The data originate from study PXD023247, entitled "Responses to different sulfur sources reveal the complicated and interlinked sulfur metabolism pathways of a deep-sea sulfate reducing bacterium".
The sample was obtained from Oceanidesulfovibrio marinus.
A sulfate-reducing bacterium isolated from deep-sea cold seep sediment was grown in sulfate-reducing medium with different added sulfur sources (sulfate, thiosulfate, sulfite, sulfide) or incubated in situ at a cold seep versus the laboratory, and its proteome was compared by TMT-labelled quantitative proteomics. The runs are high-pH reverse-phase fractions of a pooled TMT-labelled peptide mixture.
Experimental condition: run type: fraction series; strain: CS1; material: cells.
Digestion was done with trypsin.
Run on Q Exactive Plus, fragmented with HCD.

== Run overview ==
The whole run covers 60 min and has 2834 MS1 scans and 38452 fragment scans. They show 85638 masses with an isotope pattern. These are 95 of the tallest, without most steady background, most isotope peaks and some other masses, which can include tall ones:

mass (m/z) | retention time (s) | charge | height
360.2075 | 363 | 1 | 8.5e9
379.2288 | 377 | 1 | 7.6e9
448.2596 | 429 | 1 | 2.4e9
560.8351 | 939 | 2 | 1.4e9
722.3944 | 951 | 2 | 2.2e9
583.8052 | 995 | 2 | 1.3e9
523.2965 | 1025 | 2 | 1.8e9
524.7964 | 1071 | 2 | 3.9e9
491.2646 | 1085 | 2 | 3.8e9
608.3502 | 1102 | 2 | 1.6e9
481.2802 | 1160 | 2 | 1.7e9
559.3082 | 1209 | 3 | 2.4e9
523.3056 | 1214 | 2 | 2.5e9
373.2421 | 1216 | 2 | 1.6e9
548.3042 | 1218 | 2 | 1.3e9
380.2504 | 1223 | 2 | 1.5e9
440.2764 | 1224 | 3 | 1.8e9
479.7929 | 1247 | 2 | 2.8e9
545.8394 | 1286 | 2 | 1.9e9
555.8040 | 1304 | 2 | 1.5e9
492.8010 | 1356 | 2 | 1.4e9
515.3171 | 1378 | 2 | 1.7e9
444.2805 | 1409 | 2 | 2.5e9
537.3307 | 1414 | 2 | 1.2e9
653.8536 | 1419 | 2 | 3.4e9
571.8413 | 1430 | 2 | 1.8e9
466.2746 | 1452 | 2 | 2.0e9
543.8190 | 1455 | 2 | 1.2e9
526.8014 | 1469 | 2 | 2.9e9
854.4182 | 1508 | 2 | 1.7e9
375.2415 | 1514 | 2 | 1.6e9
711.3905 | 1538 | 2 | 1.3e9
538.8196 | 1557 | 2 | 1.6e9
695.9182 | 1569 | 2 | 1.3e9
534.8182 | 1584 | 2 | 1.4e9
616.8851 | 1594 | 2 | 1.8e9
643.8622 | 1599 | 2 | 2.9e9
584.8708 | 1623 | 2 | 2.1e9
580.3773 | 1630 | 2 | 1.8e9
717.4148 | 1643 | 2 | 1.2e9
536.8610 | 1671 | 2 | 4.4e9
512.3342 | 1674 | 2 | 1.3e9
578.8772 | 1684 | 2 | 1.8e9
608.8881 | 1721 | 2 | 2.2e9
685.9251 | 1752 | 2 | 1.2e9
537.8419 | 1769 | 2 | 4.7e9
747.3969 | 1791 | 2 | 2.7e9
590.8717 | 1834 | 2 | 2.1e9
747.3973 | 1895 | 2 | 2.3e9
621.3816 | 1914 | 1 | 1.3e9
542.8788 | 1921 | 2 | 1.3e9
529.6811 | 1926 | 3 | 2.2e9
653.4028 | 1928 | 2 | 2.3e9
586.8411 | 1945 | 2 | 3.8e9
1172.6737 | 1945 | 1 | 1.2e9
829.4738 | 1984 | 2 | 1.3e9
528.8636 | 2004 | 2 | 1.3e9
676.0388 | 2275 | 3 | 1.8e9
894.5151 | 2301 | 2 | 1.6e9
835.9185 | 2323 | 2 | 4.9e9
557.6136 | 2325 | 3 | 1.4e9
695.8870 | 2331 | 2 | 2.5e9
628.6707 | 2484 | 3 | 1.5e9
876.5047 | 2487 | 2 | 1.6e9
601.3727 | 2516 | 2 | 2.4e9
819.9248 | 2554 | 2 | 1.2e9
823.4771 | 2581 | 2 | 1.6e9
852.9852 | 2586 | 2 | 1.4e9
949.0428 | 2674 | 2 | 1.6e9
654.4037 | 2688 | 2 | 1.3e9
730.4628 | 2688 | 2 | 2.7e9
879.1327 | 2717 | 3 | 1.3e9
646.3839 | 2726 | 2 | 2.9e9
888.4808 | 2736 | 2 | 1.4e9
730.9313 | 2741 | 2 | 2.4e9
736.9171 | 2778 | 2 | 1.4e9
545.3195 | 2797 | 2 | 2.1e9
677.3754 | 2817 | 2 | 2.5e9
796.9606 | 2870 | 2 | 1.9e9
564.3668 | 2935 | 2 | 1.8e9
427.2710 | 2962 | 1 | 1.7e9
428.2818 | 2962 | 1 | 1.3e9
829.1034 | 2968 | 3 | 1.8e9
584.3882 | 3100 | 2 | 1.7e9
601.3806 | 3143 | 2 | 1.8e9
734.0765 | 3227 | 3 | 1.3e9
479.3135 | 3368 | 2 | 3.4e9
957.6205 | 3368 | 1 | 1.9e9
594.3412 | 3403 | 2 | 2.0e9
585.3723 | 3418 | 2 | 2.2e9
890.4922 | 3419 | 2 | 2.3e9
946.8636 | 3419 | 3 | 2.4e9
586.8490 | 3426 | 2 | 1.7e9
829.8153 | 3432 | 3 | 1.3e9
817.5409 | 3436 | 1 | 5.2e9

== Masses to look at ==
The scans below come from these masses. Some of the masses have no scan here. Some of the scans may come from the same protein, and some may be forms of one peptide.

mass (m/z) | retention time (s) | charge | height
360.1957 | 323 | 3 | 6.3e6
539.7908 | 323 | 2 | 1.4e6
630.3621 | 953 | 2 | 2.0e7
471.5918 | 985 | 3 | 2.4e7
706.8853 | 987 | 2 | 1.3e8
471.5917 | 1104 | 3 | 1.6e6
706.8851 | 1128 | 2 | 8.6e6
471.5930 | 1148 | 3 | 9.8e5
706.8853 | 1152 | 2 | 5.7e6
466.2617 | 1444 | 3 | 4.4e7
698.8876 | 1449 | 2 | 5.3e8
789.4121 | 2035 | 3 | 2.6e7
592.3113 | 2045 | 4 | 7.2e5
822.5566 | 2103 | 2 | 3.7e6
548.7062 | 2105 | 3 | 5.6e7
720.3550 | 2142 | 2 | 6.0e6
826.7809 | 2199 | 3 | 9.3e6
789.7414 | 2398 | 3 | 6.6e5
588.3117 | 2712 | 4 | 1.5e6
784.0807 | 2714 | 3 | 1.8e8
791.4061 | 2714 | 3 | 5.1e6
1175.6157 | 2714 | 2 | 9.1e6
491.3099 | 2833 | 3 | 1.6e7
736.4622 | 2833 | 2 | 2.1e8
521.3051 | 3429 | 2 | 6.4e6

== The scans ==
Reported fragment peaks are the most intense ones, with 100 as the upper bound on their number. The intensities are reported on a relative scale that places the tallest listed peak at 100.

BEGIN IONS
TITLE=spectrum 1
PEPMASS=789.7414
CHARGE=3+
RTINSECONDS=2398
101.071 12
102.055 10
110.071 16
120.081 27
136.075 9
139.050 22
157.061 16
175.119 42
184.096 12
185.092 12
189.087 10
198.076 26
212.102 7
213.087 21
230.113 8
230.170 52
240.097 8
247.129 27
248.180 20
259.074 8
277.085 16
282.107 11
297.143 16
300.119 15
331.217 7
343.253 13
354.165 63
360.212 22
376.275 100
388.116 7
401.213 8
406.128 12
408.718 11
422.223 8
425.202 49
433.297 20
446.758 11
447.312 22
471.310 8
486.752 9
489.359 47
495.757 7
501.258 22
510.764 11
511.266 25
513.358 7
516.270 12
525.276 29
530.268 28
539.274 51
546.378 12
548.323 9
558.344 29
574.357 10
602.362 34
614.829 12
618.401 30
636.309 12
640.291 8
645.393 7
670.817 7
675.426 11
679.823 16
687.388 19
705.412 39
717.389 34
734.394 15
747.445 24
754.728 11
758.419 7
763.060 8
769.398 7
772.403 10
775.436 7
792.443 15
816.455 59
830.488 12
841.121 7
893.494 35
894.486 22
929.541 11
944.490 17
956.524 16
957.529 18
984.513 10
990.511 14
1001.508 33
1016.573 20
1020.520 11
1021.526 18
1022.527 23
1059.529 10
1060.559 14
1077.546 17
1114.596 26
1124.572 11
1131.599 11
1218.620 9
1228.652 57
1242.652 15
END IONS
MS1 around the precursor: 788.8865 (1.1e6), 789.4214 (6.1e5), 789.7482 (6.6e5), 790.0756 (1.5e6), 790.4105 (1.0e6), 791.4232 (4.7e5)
Annotated peaks:
y1 +K(+229.16): 376.275
y2 +L: 489.359
y3 +E: 618.401
y4 +E: 747.445
y5 +M(+15.99): 894.486
y7 +TE: 1124.572
b1 +(+229.16)-L: 343.253
b3 +SQ: 558.344
b4 +E: 687.388
b6 +EQ: 944.490
b7 +G: 1001.508
b8 +L: 1114.596
b9 +Q: 1242.652
y5-64: 830.488
int. EM(+15.99)E-18: 388.116
int. EM(+15.99)E: 406.128
immonium Q: 101.071
immonium E: 102.055
cleaved tag: 230.170
Rank 1: (+229.16)-LSQEEQGLQTEM(+15.99)EELK(+229.16) with an M+1 precursor
Certainty: leaning
Other candidates: (+229.16)-LSQEEQGLQ(+0.98)TEM(+15.99)EELK(+229.16), doubtful
Source protein: OmpH family outer membrane protein (DQK91_20255, A0A6P1ZAS1)

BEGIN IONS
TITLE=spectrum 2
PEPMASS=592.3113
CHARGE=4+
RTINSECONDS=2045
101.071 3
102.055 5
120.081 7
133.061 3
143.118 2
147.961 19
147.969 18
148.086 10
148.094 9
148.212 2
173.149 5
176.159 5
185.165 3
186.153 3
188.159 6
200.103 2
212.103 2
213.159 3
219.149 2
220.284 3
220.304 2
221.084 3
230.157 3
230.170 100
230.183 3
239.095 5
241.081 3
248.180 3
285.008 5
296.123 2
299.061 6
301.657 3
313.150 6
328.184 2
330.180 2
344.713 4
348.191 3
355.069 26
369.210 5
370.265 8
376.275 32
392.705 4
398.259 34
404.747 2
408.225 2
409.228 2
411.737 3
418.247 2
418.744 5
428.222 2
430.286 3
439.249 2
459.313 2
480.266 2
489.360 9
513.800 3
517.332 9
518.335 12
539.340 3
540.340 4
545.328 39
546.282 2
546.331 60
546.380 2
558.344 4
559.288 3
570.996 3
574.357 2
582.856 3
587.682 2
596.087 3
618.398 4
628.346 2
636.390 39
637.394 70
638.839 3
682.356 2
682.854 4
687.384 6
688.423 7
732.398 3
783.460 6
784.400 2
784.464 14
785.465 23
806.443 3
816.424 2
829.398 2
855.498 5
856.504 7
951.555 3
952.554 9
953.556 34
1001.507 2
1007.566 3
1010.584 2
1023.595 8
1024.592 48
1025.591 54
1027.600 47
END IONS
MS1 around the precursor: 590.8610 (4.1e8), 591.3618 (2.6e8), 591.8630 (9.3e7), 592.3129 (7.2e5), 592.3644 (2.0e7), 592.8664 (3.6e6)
Annotated peaks:
y1 +K(+229.16): 376.275
y2 +L: 489.360
y3 +E: 618.398
b2 +(+229.16)-LS: 430.286
b3 +Q: 558.344
b4 +E: 687.384
b5 +E: 816.424
b7 +QG: 1001.507
b3-18: 540.340
immonium Q: 101.071
immonium E: 102.055
cleaved tag: 230.170
Rank 1: (+229.16)-LSQEEQGLQTEM(+15.99)EELK(+229.16)
Certainty: fairly confident
Source protein: OmpH family outer membrane protein (DQK91_20255, A0A6P1ZAS1)

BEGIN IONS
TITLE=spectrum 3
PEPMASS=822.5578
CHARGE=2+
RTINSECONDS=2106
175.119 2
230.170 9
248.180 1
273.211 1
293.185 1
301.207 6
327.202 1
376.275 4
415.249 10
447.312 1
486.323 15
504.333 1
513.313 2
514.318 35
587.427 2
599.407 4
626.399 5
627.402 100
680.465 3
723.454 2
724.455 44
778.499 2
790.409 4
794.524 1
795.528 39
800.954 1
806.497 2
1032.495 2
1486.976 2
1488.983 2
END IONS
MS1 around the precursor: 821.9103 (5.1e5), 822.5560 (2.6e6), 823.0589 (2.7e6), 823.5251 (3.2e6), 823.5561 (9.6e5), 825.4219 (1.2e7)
Annotated peaks:
y1 +K(+229.16): 376.275
y2 +Q: 504.333
b1 +(+229.16)-K(+229.16): 587.427
y2-18: 486.323
y3-18: 599.407
b7-17^2: 626.399
cleaved tag: 230.170
Rank 1: (+229.16)-K(+229.16)LVEVIQK(+229.16)
Certainty: fairly confident
Source protein: OmpH family outer membrane protein (DQK91_20255, A0A6P1ZAS1)

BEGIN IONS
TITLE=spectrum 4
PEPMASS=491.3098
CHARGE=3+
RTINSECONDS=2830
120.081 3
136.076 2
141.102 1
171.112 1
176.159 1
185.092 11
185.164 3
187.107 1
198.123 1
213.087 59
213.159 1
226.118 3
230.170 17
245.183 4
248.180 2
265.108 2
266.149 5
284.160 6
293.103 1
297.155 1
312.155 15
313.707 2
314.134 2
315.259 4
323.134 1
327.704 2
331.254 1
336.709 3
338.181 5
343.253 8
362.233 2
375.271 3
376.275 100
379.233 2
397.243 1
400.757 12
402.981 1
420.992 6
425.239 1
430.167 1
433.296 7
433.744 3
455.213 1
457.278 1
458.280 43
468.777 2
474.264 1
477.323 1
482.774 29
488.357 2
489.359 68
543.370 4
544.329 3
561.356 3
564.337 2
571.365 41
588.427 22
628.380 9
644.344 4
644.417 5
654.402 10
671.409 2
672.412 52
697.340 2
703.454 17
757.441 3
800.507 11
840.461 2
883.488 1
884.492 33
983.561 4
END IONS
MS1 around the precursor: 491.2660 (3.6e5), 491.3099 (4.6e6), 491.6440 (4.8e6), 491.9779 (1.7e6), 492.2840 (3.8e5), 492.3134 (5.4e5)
Annotated peaks:
y1 +K(+229.16): 376.275
y2 +L: 489.359
y2^2: 245.183
y3 +V: 588.427
y4 +D: 703.454
y5 +P: 800.507
y5^2: 400.757
b1 +(+229.16)-I: 343.253
b2 +D: 458.280
b3 +I: 571.365
b4 +T: 672.412
b6 +PD: 884.492
b7 +V: 983.561
b4-18: 654.402
a1: 315.259
a3: 543.370
a4: 644.417
int. PD-28: 185.092
int. VL-28: 185.164
int. PD: 213.087
int. VL: 213.159
int. PDV: 312.155
int. TPD: 314.134
int. PDVL: 425.239
cleaved tag: 230.170
Rank 1: (+229.16)-IDITPDVLK(+229.16)
Certainty: confident
Source protein: OmpH family outer membrane protein (DQK91_20255, A0A6P1ZAS1)

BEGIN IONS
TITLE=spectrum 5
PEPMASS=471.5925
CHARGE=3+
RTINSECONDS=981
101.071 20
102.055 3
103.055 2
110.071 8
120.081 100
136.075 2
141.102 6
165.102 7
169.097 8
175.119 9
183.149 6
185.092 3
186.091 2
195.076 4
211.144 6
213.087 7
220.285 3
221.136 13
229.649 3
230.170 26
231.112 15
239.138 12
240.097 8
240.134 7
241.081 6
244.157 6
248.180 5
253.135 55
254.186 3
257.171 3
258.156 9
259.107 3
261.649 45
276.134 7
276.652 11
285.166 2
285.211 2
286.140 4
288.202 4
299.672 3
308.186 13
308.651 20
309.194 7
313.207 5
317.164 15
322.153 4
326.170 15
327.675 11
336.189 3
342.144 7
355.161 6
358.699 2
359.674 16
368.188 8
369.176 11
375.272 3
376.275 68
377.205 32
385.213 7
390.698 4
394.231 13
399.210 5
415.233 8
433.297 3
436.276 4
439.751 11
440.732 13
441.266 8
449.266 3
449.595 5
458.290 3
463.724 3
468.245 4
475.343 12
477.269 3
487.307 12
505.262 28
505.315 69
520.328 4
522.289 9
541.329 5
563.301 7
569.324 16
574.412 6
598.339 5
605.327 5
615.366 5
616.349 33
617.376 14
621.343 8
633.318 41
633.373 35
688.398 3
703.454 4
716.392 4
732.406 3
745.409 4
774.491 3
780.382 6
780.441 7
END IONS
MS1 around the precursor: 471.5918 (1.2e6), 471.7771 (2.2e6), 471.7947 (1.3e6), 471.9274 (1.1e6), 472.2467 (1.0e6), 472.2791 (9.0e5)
Annotated peaks:
y1 +K(+229.16): 376.275
y2 +E: 505.315
y3 +Q: 633.373
y4 +F: 780.441
b1 +(+229.16)-M(+15.99): 377.205
b2 +Q: 505.262
b3 +Q: 633.318
b4 +F: 780.382
y2-18: 487.307
y2-18^2: 244.157
y3-18: 615.366
y3-17: 616.349
y3-18^2: 308.186
b2-64: 441.266
b3-64: 569.324
b4-64: 716.392
a2: 477.269
a3: 605.327
int. QF: 276.134
immonium Q: 101.071
immonium E: 102.055
immonium F: 120.081
cleaved tag: 230.170
Rank 1: (+229.16)-M(+15.99)QQFQEK(+229.16)
Certainty: confident
Source protein: OmpH family outer membrane protein (DQK91_20255, A0A6P1ZAS1)

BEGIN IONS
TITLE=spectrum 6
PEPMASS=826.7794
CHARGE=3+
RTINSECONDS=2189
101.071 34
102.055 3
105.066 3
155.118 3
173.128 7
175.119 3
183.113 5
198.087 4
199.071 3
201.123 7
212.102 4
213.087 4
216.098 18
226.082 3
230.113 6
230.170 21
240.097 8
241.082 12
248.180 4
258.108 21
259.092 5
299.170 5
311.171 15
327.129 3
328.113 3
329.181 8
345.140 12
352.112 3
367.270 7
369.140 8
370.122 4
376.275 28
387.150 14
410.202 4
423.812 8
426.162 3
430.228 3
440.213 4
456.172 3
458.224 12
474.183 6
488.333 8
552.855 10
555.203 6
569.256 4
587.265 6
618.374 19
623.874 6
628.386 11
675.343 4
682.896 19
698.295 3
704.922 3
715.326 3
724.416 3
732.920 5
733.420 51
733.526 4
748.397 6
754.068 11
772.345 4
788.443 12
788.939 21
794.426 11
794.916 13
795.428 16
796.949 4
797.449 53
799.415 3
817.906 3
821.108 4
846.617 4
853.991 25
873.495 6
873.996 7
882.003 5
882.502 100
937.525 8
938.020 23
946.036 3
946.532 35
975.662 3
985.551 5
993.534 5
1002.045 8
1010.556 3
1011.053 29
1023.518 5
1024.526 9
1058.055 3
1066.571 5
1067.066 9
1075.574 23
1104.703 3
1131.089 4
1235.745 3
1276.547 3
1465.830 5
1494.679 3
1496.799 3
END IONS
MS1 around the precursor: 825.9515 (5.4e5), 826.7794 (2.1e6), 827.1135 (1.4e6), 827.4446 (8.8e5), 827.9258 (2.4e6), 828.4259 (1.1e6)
Annotated peaks:
y1 +K(+229.16): 376.275
y2^2 +K(+229.16): 367.270
y3 +L: 846.617
y3^2: 423.812
y4 +E: 975.662
y4^2: 488.333
y5 +E: 1104.703
y5^2: 552.855
y6 +M: 1235.745
y6^2: 618.374
y7^2 +E: 682.896
y8 +T: 1465.830
y8^2: 733.420
y9^2 +Q: 797.449
y10^2 +L: 853.991
y11^2 +G: 882.502
y12^2 +Q: 946.532
y13^2 +E: 1011.053
y14^2 +E: 1075.574
b2 +LS: 201.123
b3 +Q: 329.181
b4 +E: 458.224
b5 +E: 587.265
b6 +Q: 715.326
b7 +G: 772.345
y8-18^2: 724.416
y9-18^2: 788.443
y9-17^2: 788.939
y11-18^2: 873.495
y11-17^2: 873.996
y12-18^2: 937.525
y12-17^2: 938.020
y13-18^2: 1002.045
y14-18^2: 1066.571
y14-17^2: 1067.066
y15-17^2: 1131.089
b2-18: 183.113
b3-18: 311.171
b4-18: 440.213
b5-18: 569.256
b6-17: 698.295
a2: 173.128
a4: 430.228
precursor-17^3: 821.108
int. SQ-18: 198.087
int. QT-18: 212.102
int. SQ: 216.098
int. QT: 230.113
int. QE-18: 240.097
int. EE-18: 241.082
int. QE: 258.108
int. EE: 259.092
int. QGL: 299.170
int. SQE-18: 327.129
int. SQE: 345.140
int. QEE-18: 369.140
int. QEE: 387.150
int. SQEE: 474.183
immonium Q: 101.071
immonium E: 102.055
cleaved tag: 230.170
Rank 1: LSQEEQGLQTEMEELK(+229.16)K(+229.16)
Certainty: confident
Source protein: OmpH family outer membrane protein (DQK91_20255, A0A6P1ZAS1)

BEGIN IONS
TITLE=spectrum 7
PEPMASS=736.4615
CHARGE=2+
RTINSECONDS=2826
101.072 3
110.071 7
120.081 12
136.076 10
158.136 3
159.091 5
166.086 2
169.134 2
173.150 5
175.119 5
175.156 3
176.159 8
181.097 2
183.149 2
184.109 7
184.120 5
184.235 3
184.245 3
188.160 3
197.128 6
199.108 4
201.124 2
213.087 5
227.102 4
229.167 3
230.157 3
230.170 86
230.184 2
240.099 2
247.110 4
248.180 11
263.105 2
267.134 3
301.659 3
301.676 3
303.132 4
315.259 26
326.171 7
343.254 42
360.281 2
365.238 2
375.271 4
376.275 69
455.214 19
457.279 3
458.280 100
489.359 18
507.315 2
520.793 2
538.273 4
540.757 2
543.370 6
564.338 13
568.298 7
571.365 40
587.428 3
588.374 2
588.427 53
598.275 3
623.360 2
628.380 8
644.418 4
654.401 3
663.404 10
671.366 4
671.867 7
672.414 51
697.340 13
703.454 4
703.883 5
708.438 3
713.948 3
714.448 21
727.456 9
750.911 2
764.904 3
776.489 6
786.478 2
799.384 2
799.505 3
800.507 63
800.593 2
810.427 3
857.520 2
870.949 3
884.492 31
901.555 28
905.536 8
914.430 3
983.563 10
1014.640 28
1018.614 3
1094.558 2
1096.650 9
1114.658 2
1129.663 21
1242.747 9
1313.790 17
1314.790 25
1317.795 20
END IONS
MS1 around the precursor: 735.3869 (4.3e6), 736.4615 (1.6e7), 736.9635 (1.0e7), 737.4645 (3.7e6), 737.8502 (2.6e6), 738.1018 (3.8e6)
The same neutral mass as scan 4, in a different charge state and at about the same time. Shared peaks include scan 4's b4, b6, b7, y1, y2, y3, y4 and y5.
Annotated peaks:
y1 +K(+229.16): 376.275
y2 +L: 489.359
y3 +V: 588.427
y4 +D: 703.454
y5 +P: 800.507
y6 +T: 901.555
y7 +I: 1014.640
y8 +D: 1129.663
b1 +(+229.16)-I: 343.254
b2 +D: 458.280
b3 +I: 571.365
b4 +T: 672.414
b6 +PD: 884.492
b7 +V: 983.563
b8 +L: 1096.650
b4-18: 654.401
a1: 315.259
a3: 543.370
a4: 644.418
precursor-18^2: 727.456
int. TP-18: 181.097
int. TP: 199.108
int. PD: 213.087
cleaved tag: 230.170
Rank 1: (+229.16)-IDITPDVLK(+229.16)
Certainty: confident
Source protein: OmpH family outer membrane protein (DQK91_20255, A0A6P1ZAS1)

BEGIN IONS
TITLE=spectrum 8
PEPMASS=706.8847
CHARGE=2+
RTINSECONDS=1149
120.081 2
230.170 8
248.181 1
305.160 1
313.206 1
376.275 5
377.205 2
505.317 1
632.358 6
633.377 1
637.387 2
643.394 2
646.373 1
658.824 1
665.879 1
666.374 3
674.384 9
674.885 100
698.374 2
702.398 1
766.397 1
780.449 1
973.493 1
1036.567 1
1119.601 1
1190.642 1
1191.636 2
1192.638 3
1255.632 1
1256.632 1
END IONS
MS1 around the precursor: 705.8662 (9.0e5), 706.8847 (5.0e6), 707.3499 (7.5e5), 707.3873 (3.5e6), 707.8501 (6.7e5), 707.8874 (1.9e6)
Same neutral mass as scan 5, in a different charge state, but 3 min later. Shared peaks include scan 5's b1, y1, y2, y3 and y4.
Annotated peaks:
y1 +K(+229.16): 376.275
y2 +E: 505.317
y3 +Q: 633.377
y4 +F: 780.449
y6 +QQ: 1036.567
b1 +(+229.16)-M(+15.99): 377.205
b6-64: 973.493
precursor-64^2: 674.885
precursor-17^2: 698.374
immonium F: 120.081
cleaved tag: 230.170
Rank 1: (+229.16)-M(+15.99)QQFQEK(+229.16)
Certainty: fairly confident
Source protein: OmpH family outer membrane protein (DQK91_20255, A0A6P1ZAS1)

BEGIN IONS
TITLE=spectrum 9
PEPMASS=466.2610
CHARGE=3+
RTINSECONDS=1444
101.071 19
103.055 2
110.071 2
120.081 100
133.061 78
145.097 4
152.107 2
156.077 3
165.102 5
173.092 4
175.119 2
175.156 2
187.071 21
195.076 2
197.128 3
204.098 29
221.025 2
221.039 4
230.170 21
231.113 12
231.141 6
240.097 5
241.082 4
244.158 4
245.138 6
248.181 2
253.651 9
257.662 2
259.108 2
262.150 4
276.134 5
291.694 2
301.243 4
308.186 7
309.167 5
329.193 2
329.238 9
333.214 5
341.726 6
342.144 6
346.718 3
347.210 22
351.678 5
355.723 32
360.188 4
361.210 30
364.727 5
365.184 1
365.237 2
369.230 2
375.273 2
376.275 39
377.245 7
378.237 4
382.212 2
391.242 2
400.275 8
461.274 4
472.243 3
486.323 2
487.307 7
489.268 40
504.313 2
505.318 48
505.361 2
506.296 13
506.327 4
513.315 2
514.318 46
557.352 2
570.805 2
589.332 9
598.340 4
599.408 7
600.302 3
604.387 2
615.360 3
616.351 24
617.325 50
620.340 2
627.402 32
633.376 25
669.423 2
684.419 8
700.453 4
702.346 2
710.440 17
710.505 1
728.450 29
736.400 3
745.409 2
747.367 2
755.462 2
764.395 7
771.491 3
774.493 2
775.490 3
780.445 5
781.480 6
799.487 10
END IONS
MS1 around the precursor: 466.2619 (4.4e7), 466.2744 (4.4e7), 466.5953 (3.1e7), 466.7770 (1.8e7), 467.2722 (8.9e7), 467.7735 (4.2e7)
Relative to scan 8, the neutral mass is about 15.99 Da lighter. Recurring here: scan 8's y1, y2, y3 and y4. Moved by the same mass: scan 8's b1 to 361.210.
Annotated peaks:
y1 +K(+229.16): 376.275
y2 +E: 505.318
y3 +Q: 633.376
y4 +F: 780.445
b1 +(+229.16)-M: 361.210
b2 +Q: 489.268
b3 +Q: 617.325
b4 +F: 764.395
y2-18: 487.307
y2-18^2: 244.158
y3-18: 615.360
y3-17: 616.351
y3-18^2: 308.186
y4-17^2: 382.212
b2-17: 472.243
b3-17: 600.302
b4-17: 747.367
a1: 333.214
a2: 461.274
a3: 589.332
a4: 736.400
int. QF: 276.134
immonium Q: 101.071
immonium F: 120.081
cleaved tag: 230.170
Rank 1: (+229.16)-MQQFQEK(+229.16)
Certainty: confident
Source protein: OmpH family outer membrane protein (DQK91_20255, A0A6P1ZAS1)

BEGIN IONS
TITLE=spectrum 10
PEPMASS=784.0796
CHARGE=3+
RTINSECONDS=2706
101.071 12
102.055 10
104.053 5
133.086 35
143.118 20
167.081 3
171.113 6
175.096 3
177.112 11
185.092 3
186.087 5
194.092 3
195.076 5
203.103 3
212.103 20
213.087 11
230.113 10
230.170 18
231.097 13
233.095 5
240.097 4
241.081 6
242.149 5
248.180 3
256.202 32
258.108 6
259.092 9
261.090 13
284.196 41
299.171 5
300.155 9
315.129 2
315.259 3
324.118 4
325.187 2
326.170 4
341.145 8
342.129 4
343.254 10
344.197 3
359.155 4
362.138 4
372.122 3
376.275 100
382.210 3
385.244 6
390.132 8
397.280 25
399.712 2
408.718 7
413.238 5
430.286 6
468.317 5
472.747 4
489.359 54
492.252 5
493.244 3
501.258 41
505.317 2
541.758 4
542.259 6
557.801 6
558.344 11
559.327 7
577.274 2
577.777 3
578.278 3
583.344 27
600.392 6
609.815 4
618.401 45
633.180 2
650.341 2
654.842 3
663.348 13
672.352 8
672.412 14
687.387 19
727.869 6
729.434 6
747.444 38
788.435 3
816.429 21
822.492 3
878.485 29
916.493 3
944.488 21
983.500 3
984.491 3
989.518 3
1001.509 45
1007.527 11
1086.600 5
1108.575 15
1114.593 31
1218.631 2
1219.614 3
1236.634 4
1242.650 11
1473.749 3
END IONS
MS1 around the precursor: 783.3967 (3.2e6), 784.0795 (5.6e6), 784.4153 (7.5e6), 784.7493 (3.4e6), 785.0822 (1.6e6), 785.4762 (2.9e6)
Relative to scan 2, this peptide measures about 16.00 Da lighter. Recurring here: that scan's b2, b3, b4, b5, b7, y1, y2 and y3.
Annotated peaks:
y1 +K(+229.16): 376.275
y2 +L: 489.359
y3 +E: 618.401
y4 +E: 747.444
y5 +M: 878.485
y6 +E: 1007.527
y7 +T: 1108.575
y8 +Q: 1236.634
b1 +(+229.16)-L: 343.254
b2 +S: 430.286
b3 +Q: 558.344
b4 +E: 687.387
b5 +E: 816.429
b6 +Q: 944.488
b7 +G: 1001.509
b8 +L: 1114.593
b9 +Q: 1242.650
y3-18: 600.392
y4-18: 729.434
y6-18: 989.518
y8-18: 1218.631
y8-17: 1219.614
y8-18^2: 609.815
b7-18: 983.500
b7-17: 984.491
a1: 315.259
a5: 788.435
a6: 916.493
a8: 1086.600
int. GL-28: 143.118
int. GL: 171.113
int. QG: 186.087
int. TE-28: 203.103
int. QT-18: 212.103
int. TE-18: 213.087
int. QT: 230.113
int. TE: 231.097
int. EM-28: 233.095
int. QE-18: 240.097
int. EE-18: 241.081
int. LQ: 242.149
int. QE: 258.108
int. EE: 259.092
int. EM: 261.090
int. QGL: 299.171
int. EQG: 315.129
int. QTE-18: 341.145
int. QTE: 359.155
int. TEM: 362.138
int. EME-18: 372.122
int. EME: 390.132
immonium Q: 101.071
immonium E: 102.055
immonium M: 104.053
cleaved tag: 230.170
Rank 1: (+229.16)-LSQEEQGLQTEMEELK(+229.16)
Certainty: confident
Source protein: OmpH family outer membrane protein (DQK91_20255, A0A6P1ZAS1)

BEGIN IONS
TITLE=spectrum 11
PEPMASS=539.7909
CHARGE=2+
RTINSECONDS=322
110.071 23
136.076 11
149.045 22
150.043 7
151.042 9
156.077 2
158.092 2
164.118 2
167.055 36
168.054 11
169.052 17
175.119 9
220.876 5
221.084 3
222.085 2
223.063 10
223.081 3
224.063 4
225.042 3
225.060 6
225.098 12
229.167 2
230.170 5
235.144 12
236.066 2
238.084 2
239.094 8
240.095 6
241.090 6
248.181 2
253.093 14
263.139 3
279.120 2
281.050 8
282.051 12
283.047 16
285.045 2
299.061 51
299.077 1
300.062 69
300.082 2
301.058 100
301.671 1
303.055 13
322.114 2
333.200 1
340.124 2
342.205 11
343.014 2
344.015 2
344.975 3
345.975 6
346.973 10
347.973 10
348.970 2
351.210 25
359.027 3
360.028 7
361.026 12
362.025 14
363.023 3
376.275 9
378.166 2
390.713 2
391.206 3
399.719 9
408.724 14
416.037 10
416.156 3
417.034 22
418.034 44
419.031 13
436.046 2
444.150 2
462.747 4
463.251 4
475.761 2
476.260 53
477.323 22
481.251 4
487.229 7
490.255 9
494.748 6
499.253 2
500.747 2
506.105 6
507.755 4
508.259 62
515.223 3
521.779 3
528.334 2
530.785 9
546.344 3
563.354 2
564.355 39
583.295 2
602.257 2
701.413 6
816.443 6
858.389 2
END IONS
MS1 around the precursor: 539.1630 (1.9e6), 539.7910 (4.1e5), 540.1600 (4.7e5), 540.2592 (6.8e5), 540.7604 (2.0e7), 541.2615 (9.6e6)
Annotated peaks:
y1 +K(+229.16): 376.275
y2 +T: 477.323
y3 +S: 564.355
y4 +H: 701.413
y4^2: 351.210
y5 +D: 816.443
y5^2: 408.724
y6^2 +Y: 490.255
b2 +VY: 263.139
b3 +D: 378.166
b4 +H: 515.223
b5 +S: 602.257
y3-18: 546.344
y4-18^2: 342.205
y5-18^2: 399.719
y6-18^2: 481.251
a2: 235.144
a4: 487.229
precursor-18^2: 530.785
int. DHS-18: 322.114
int. DHS: 340.124
int. YDH: 416.156
immonium H: 110.071
immonium Y: 136.076
cleaved tag: 230.170
Rank 1: VYDHSTK(+229.16)
Certainty: confident
Source protein: OmpH family outer membrane protein (DQK91_20255, A0A6P1ZAS1)

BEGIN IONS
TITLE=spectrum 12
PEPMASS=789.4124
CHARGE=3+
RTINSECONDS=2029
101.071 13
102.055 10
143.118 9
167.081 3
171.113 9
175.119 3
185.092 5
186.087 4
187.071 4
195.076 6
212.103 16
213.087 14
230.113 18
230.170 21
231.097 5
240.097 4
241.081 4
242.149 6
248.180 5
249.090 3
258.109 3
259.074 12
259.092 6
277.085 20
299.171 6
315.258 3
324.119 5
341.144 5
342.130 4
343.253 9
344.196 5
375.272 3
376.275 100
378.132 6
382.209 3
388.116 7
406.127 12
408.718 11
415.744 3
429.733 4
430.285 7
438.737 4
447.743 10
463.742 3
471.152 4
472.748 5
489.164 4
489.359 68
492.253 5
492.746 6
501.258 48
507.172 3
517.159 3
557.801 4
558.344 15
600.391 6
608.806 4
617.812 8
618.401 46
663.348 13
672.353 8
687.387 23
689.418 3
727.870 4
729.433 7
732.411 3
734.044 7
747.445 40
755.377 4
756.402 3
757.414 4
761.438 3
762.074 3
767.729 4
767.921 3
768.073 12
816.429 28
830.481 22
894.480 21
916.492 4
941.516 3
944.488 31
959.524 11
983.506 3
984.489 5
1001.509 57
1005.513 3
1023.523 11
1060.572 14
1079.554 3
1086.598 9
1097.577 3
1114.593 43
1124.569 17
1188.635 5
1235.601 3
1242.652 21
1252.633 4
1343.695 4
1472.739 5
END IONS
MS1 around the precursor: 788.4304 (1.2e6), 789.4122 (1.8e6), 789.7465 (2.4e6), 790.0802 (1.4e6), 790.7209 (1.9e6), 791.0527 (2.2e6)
Same neutral mass as scan 2, in a different charge state and at about the same time. The peaks in common include scan 2's b2, b3, b4, b5, b7, y1, y2 and y3.
Annotated peaks:
y1 +K(+229.16): 376.275
y2 +L: 489.359
y3 +E: 618.401
y4 +E: 747.445
y5 +M(+15.99): 894.480
y5^2: 447.743
y6 +E: 1023.523
y7 +T: 1124.569
y8 +Q: 1252.633
b1 +(+229.16)-L: 343.253
b2 +S: 430.285
b3 +Q: 558.344
b4 +E: 687.387
b5 +E: 816.429
b6 +Q: 944.488
b7 +G: 1001.509
b8 +L: 1114.593
b9 +Q: 1242.652
b10 +T: 1343.695
b11 +E: 1472.739
y3-18: 600.391
y4-18: 729.433
y5-64: 830.481
y5-64^2: 415.744
y5-18^2: 438.737
y6-64: 959.524
y6-18: 1005.513
y7-64: 1060.572
y8-64: 1188.635
y8-17: 1235.601
y8-18^2: 617.812
b7-18: 983.506
b7-17: 984.489
a1: 315.258
a6: 916.492
a8: 1086.598
precursor-64^3: 768.073
int. GL-28: 143.118
int. GL: 171.113
int. QG: 186.087
int. QT-18: 212.103
int. TE-18: 213.087
int. QT: 230.113
int. TE: 231.097
int. QE-18: 240.097
int. EE-18: 241.081
int. LQ: 242.149
int. EM(+15.99)-28: 249.090
int. QE: 258.109
int. EM(+15.99)-18: 259.074
int. EE: 259.092
int. EM(+15.99): 277.085
int. QGL: 299.171
int. TEM(+15.99): 378.132
int. EM(+15.99)E-18: 388.116
int. EM(+15.99)E: 406.127
int. TEM(+15.99)E: 507.172
immonium Q: 101.071
immonium E: 102.055
cleaved tag: 230.170
Rank 1: (+229.16)-LSQEEQGLQTEM(+15.99)EELK(+229.16)
Certainty: confident
Source protein: OmpH family outer membrane protein (DQK91_20255, A0A6P1ZAS1)

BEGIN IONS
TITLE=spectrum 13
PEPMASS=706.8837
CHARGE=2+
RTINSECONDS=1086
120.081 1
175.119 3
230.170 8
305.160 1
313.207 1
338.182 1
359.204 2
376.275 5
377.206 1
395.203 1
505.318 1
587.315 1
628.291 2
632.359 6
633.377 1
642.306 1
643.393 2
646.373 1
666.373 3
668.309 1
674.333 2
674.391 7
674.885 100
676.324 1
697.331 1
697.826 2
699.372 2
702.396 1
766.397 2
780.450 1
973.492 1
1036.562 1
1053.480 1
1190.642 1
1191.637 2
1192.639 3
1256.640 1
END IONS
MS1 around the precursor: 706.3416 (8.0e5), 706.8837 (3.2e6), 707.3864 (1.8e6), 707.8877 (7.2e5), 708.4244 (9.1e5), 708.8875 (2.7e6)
Same precursor as scan 8. The peaks in common include scan 8's b1, y1, y2, y3, y4 and y6.
Annotated peaks:
y1 +K(+229.16): 376.275
y2 +E: 505.318
y3 +Q: 633.377
y4 +F: 780.450
y6 +QQ: 1036.562
b1 +(+229.16)-M(+15.99): 377.206
b6-64: 973.492
precursor-64^2: 674.885
immonium F: 120.081
cleaved tag: 230.170
Rank 1: (+229.16)-M(+15.99)QQFQEK(+229.16)
Certainty: fairly confident
Source protein: OmpH family outer membrane protein (DQK91_20255, A0A6P1ZAS1)

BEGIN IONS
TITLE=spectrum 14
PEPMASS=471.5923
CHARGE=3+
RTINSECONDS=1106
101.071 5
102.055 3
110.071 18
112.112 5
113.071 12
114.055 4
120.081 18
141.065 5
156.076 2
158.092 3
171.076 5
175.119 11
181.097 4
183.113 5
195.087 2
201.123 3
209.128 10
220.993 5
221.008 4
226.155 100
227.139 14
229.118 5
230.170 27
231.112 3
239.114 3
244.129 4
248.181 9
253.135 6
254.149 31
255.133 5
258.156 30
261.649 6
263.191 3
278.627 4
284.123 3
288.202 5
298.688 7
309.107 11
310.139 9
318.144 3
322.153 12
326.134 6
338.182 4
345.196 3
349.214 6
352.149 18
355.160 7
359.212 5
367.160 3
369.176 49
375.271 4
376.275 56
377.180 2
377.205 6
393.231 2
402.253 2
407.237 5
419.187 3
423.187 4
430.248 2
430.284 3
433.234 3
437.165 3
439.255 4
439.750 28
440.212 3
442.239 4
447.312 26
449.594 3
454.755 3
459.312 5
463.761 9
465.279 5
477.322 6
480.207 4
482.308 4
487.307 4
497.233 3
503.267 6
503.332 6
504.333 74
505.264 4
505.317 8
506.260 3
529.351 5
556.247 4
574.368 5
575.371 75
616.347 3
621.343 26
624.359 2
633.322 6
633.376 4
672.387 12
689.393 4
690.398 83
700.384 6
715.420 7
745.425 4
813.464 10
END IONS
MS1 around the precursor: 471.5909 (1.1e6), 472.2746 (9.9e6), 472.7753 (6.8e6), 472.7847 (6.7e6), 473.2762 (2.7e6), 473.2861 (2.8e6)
Same neutral mass as scan 8, at another charge. The peaks in common include that scan's b1, y1, y2 and y3.
Annotated peaks:
y1 +K(+229.16): 376.275
y2 +E: 505.317
y3 +Q: 633.376
y5^2 +QF: 454.755
b1 +(+229.16)-M(+15.99): 377.205
b2 +Q: 505.264
b3 +Q: 633.322
y2-18: 487.307
y3-17: 616.347
a1: 349.214
immonium Q: 101.071
immonium E: 102.055
immonium F: 120.081
cleaved tag: 230.170
Rank 1: (+229.16)-M(+15.99)QQFQEK(+229.16)
Certainty: fairly confident
Source protein: OmpH family outer membrane protein (DQK91_20255, A0A6P1ZAS1)

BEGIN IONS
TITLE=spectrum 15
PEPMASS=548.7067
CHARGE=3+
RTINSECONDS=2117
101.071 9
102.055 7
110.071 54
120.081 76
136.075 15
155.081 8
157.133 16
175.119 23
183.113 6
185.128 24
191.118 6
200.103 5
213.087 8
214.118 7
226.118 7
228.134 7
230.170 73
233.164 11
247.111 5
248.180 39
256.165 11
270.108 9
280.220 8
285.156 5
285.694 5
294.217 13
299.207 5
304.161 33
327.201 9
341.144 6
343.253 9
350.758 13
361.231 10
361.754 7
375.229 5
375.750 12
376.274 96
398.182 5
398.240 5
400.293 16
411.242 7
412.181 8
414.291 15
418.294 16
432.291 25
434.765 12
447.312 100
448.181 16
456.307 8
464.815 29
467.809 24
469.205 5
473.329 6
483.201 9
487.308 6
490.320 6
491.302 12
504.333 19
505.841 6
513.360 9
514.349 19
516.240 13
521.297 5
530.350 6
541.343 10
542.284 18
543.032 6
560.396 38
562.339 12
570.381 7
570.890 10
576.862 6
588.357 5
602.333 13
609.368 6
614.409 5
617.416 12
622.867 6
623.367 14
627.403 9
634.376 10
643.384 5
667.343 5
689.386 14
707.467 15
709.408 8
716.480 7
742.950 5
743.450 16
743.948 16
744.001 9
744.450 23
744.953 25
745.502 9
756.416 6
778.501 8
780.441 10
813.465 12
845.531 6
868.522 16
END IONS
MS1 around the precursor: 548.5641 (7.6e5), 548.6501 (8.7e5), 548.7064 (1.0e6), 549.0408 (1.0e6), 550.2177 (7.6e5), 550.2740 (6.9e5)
Annotated peaks:
y1 +K(+229.16): 376.274
y2 +Q: 504.333
y3 +I: 617.416
y4 +V: 716.480
y5 +E: 845.531
b1^2 +(+229.16)-K(+229.16): 294.217
b2^2 +L: 350.758
b3^2 +V: 400.293
b4^2 +E: 464.815
b5^2 +V: 514.349
b6^2 +I: 570.890
y2-17: 487.308
precursor-17^3: 543.032
immonium Q: 101.071
immonium E: 102.055
cleaved tag: 230.170
Rank 1: (+229.16)-K(+229.16)LVEVIQK(+229.16)
Certainty: confident
Source protein: OmpH family outer membrane protein (DQK91_20255, A0A6P1ZAS1)

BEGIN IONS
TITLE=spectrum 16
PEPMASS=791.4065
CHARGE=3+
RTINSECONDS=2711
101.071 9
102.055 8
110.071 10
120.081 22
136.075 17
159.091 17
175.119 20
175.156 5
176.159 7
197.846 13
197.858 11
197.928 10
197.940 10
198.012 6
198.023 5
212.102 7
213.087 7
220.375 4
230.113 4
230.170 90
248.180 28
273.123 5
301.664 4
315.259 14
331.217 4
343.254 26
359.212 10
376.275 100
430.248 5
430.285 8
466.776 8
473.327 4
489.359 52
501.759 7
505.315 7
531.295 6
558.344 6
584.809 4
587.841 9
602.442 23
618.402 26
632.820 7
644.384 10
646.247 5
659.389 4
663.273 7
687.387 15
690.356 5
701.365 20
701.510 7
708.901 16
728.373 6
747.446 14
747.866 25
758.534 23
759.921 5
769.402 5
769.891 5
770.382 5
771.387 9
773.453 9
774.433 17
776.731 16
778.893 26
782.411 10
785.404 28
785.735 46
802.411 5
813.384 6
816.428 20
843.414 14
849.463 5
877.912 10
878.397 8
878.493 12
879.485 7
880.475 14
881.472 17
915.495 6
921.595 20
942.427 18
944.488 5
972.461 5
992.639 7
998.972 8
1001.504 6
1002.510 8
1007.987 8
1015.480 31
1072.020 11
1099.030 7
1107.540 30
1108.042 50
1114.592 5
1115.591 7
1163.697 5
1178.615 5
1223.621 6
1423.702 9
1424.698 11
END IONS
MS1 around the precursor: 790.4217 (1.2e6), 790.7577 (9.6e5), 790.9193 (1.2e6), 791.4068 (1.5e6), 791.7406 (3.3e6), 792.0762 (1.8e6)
Relative to scan 10, the neutral mass is about 21.98 Da heavier. The peaks in common include that scan's b5, b6, b7, b8, y1, y2, y3 and y4.
Annotated peaks:
y1 +K(+229.16): 376.275
y2 +L: 489.359
y3 +E: 618.402
y4 +E: 747.446
y11^2: 778.893
y12^2 +E: 843.414
y15^2 +SQE: 1015.480
b1 +(+229.16)-L: 343.254
b2 +S: 430.285
b3 +Q: 558.344
b4 +E: 687.387
b5 +E: 816.428
b6 +Q: 944.488
b7 +G: 1001.504
b8 +L: 1114.592
y11-18^2: 769.891
y11-17^2: 770.382
a1: 315.259
a4: 659.389
precursor-18^3: 785.404
precursor-17^3: 785.735
immonium Q: 101.071
immonium E: 102.055
cleaved tag: 230.170
b8 13C: 1115.591
Rank 1: (+229.16)-LSQEEQGLQTEMEELK(+229.16) plus a sodium ion in place of a proton (+21.982 Da), site not determined
Certainty: fairly confident
Source protein: OmpH family outer membrane protein (DQK91_20255, A0A6P1ZAS1)

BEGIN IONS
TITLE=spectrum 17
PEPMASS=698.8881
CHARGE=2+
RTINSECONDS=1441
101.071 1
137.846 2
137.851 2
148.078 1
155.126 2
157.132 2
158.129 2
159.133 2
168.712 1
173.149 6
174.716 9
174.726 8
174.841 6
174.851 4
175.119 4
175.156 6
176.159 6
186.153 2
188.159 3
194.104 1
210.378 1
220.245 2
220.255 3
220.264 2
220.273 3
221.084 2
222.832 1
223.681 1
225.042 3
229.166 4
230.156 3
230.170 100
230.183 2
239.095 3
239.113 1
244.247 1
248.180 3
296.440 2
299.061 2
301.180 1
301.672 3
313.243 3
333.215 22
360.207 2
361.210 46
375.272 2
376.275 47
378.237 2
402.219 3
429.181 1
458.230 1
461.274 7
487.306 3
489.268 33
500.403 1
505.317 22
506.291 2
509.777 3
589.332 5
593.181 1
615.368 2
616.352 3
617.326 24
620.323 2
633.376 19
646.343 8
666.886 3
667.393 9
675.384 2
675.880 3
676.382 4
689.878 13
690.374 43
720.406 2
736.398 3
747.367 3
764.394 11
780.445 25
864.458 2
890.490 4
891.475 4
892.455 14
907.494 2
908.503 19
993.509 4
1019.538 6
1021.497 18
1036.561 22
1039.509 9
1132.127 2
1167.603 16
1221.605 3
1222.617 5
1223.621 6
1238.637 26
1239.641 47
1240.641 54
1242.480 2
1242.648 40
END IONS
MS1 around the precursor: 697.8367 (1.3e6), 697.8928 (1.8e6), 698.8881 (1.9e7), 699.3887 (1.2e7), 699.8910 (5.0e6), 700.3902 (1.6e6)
The same neutral mass as scan 9, at another charge and at about the same time. Shared peaks include scan 9's b1, b2, b3, b4, y1, y2, y3 and y4.
Annotated peaks:
y1 +K(+229.16): 376.275
y2 +E: 505.317
y3 +Q: 633.376
y4 +F: 780.445
y5 +Q: 908.503
y6 +Q: 1036.561
b1 +(+229.16)-M: 361.210
b2 +Q: 489.268
b3 +Q: 617.326
b4 +F: 764.394
b5 +Q: 892.455
b6 +E: 1021.497
y2-18: 487.306
y3-18: 615.368
y3-17: 616.352
y5-18: 890.490
y5-17: 891.475
y6-17: 1019.538
y6-18^2: 509.777
b4-17: 747.367
a1: 333.215
a2: 461.274
a3: 589.332
a4: 736.398
a5: 864.458
precursor-18^2: 689.878
precursor-17^2: 690.374
immonium Q: 101.071
cleaved tag: 230.170
Rank 1: (+229.16)-MQQFQEK(+229.16)
Certainty: confident
Source protein: OmpH family outer membrane protein (DQK91_20255, A0A6P1ZAS1)

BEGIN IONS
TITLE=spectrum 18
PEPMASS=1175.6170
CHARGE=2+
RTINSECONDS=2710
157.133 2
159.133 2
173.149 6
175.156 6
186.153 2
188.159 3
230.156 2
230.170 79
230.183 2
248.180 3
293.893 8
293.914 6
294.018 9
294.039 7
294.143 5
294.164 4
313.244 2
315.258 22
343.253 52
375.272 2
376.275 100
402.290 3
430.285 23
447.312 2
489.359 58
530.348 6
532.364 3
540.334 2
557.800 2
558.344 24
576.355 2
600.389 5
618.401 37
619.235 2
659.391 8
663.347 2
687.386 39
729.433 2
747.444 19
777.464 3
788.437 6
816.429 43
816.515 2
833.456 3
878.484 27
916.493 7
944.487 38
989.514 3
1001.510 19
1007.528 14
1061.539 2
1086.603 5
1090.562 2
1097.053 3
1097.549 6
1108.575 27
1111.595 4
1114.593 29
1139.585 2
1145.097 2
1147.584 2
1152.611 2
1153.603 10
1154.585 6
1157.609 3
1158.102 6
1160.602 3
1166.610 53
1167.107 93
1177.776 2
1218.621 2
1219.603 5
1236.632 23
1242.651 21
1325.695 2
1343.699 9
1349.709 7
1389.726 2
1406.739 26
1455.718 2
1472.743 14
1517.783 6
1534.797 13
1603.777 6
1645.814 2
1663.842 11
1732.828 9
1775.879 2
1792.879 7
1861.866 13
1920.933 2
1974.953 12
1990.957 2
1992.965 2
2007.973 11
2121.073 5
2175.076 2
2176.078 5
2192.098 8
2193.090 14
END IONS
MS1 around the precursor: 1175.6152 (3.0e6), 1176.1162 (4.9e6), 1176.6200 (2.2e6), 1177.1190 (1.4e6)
Same neutral mass as scan 10, at another charge and at about the same time. The peaks in common include that scan's y1, y2, y3, y4, y5, y6, y7 and y8.
Annotated peaks:
y1 +K(+229.16): 376.275
y2 +L: 489.359
y3 +E: 618.401
y4 +E: 747.444
y5 +M: 878.484
y6 +E: 1007.528
y7 +T: 1108.575
y8 +Q: 1236.632
y9 +L: 1349.709
y10 +G: 1406.739
y11 +Q: 1534.797
y12 +E: 1663.842
y13 +E: 1792.879
y14 +Q: 1920.933
y15 +S: 2007.973
b1 +(+229.16)-L: 343.253
b2 +S: 430.285
b3 +Q: 558.344
b4 +E: 687.386
b5 +E: 816.429
b6 +Q: 944.487
b7 +G: 1001.510
b8 +L: 1114.593
b9 +Q: 1242.651
b10 +T: 1343.699
b11 +E: 1472.743
b12 +M: 1603.777
b13 +E: 1732.828
b14 +E: 1861.866
b15 +L: 1974.953
y3-18: 600.389
y4-18: 729.433
y6-18: 989.514
y7-18: 1090.562
y8-18: 1218.621
y8-17: 1219.603
y11-17: 1517.783
y12-18: 1645.814
y15-17: 1990.957
b3-18: 540.334
b10-18: 1325.695
b11-17: 1455.718
a1: 315.258
a2: 402.290
a3: 530.348
a4: 659.391
a5: 788.437
a6: 916.493
a8: 1086.603
precursor-18^2: 1166.610
precursor-17^2: 1167.107
cleaved tag: 230.170
Rank 1: (+229.16)-LSQEEQGLQTEMEELK(+229.16)
Certainty: confident
Source protein: OmpH family outer membrane protein (DQK91_20255, A0A6P1ZAS1)

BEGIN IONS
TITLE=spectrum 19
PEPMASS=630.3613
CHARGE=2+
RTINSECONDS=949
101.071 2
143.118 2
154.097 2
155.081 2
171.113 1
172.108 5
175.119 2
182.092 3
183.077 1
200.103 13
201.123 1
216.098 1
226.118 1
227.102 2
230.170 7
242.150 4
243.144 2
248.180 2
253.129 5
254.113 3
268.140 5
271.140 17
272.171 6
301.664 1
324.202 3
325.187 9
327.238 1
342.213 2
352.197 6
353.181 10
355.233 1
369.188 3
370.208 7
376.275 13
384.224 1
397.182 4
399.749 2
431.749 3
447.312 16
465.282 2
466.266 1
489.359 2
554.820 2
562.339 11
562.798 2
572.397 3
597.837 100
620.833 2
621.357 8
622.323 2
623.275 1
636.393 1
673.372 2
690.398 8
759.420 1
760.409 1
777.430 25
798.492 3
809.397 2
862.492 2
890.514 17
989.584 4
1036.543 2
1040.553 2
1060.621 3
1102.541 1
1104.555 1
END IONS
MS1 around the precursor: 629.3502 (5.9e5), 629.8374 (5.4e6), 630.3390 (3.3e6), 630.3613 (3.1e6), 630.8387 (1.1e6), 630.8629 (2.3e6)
Annotated peaks:
y1 +K(+229.16): 376.275
y2 +A: 447.312
y3 +D: 562.339
y4 +Q: 690.398
y5 +S: 777.430
y6 +L: 890.514
y7 +V: 989.584
y8 +A: 1060.621
b2 +QA: 200.103
b3 +A: 271.140
b4 +V: 370.208
y4-17: 673.372
y5-18: 759.420
y5-17: 760.409
b2-18: 182.092
b2-17: 183.077
b3-18: 253.129
b3-17: 254.113
b4-18: 352.197
b4-17: 353.181
b5-18: 465.282
b5-17: 466.266
a1: 101.071
a2: 172.108
a3: 243.144
a4: 342.213
precursor-18^2: 621.357
int. AV-28: 143.118
int. AV: 171.113
int. LS: 201.123
int. SQ: 216.098
int. AAV: 242.150
int. AAVL: 355.233
cleaved tag: 230.170
Rank 1: QAAVLSQDAK(+229.16)
Certainty: confident
Source protein: OmpH family outer membrane protein (DQK91_20255, A0A6P1ZAS1)

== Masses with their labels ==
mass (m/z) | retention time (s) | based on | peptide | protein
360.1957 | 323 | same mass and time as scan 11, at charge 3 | VYDHSTK(+229.16) | OmpH family outer membrane protein (A0A6P1ZAS1)
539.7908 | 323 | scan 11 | VYDHSTK(+229.16) | OmpH family outer membrane protein (A0A6P1ZAS1)
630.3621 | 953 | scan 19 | QAAVLSQDAK(+229.16) | OmpH family outer membrane protein (A0A6P1ZAS1)
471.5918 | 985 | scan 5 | (+229.16)-M(+15.99)QQFQEK(+229.16) | OmpH family outer membrane protein (A0A6P1ZAS1)
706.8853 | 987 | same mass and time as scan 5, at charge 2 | (+229.16)-M(+15.99)QQFQEK(+229.16) | OmpH family outer membrane protein (A0A6P1ZAS1)
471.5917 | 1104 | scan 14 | (+229.16)-M(+15.99)QQFQEK(+229.16) | OmpH family outer membrane protein (A0A6P1ZAS1)
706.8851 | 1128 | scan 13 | (+229.16)-M(+15.99)QQFQEK(+229.16) | OmpH family outer membrane protein (A0A6P1ZAS1)
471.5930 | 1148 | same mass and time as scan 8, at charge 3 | (+229.16)-M(+15.99)QQFQEK(+229.16) | OmpH family outer membrane protein (A0A6P1ZAS1)
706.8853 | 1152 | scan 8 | (+229.16)-M(+15.99)QQFQEK(+229.16) | OmpH family outer membrane protein (A0A6P1ZAS1)
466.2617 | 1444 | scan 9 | (+229.16)-MQQFQEK(+229.16) | OmpH family outer membrane protein (A0A6P1ZAS1)
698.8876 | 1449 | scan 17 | (+229.16)-MQQFQEK(+229.16) | OmpH family outer membrane protein (A0A6P1ZAS1)
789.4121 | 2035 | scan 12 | (+229.16)-LSQEEQGLQTEM(+15.99)EELK(+229.16) | OmpH family outer membrane protein (A0A6P1ZAS1)
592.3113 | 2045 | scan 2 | (+229.16)-LSQEEQGLQTEM(+15.99)EELK(+229.16) | OmpH family outer membrane protein (A0A6P1ZAS1)
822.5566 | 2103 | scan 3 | (+229.16)-K(+229.16)LVEVIQK(+229.16) | OmpH family outer membrane protein (A0A6P1ZAS1)
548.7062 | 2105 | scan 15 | (+229.16)-K(+229.16)LVEVIQK(+229.16) | OmpH family outer membrane protein (A0A6P1ZAS1)
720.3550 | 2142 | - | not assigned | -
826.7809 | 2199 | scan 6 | LSQEEQGLQTEMEELK(+229.16)K(+229.16) | OmpH family outer membrane protein (A0A6P1ZAS1)
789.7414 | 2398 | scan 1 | (+229.16)-LSQEEQGLQTEM(+15.99)EELK(+229.16) with an M+1 precursor (uncertain) | OmpH family outer membrane protein (A0A6P1ZAS1)
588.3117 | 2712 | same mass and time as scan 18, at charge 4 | (+229.16)-LSQEEQGLQTEMEELK(+229.16) | OmpH family outer membrane protein (A0A6P1ZAS1)
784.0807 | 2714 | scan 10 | (+229.16)-LSQEEQGLQTEMEELK(+229.16) | OmpH family outer membrane protein (A0A6P1ZAS1)
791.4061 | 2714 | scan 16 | (+229.16)-LSQEEQGLQTEMEELK(+229.16) with a sodium ion in place of a proton (+21.982 Da); the site is not settled | OmpH family outer membrane protein (A0A6P1ZAS1)
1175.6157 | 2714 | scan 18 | (+229.16)-LSQEEQGLQTEMEELK(+229.16) | OmpH family outer membrane protein (A0A6P1ZAS1)
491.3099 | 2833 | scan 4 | (+229.16)-IDITPDVLK(+229.16) | OmpH family outer membrane protein (A0A6P1ZAS1)
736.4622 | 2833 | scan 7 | (+229.16)-IDITPDVLK(+229.16) | OmpH family outer membrane protein (A0A6P1ZAS1)
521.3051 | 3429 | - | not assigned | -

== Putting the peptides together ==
- Scans 1, 2, 3, 4, 5, 6, 7, 8, 9, 10, 11, 12, 13, 14, 15, 16, 17, 18 and 19: 7 peptides of OmpH family outer membrane protein (DQK91_20255, A0A6P1ZAS1). These scans cover residues 58-84, 95-108, 123-130 and 155-163 of its 169 residues.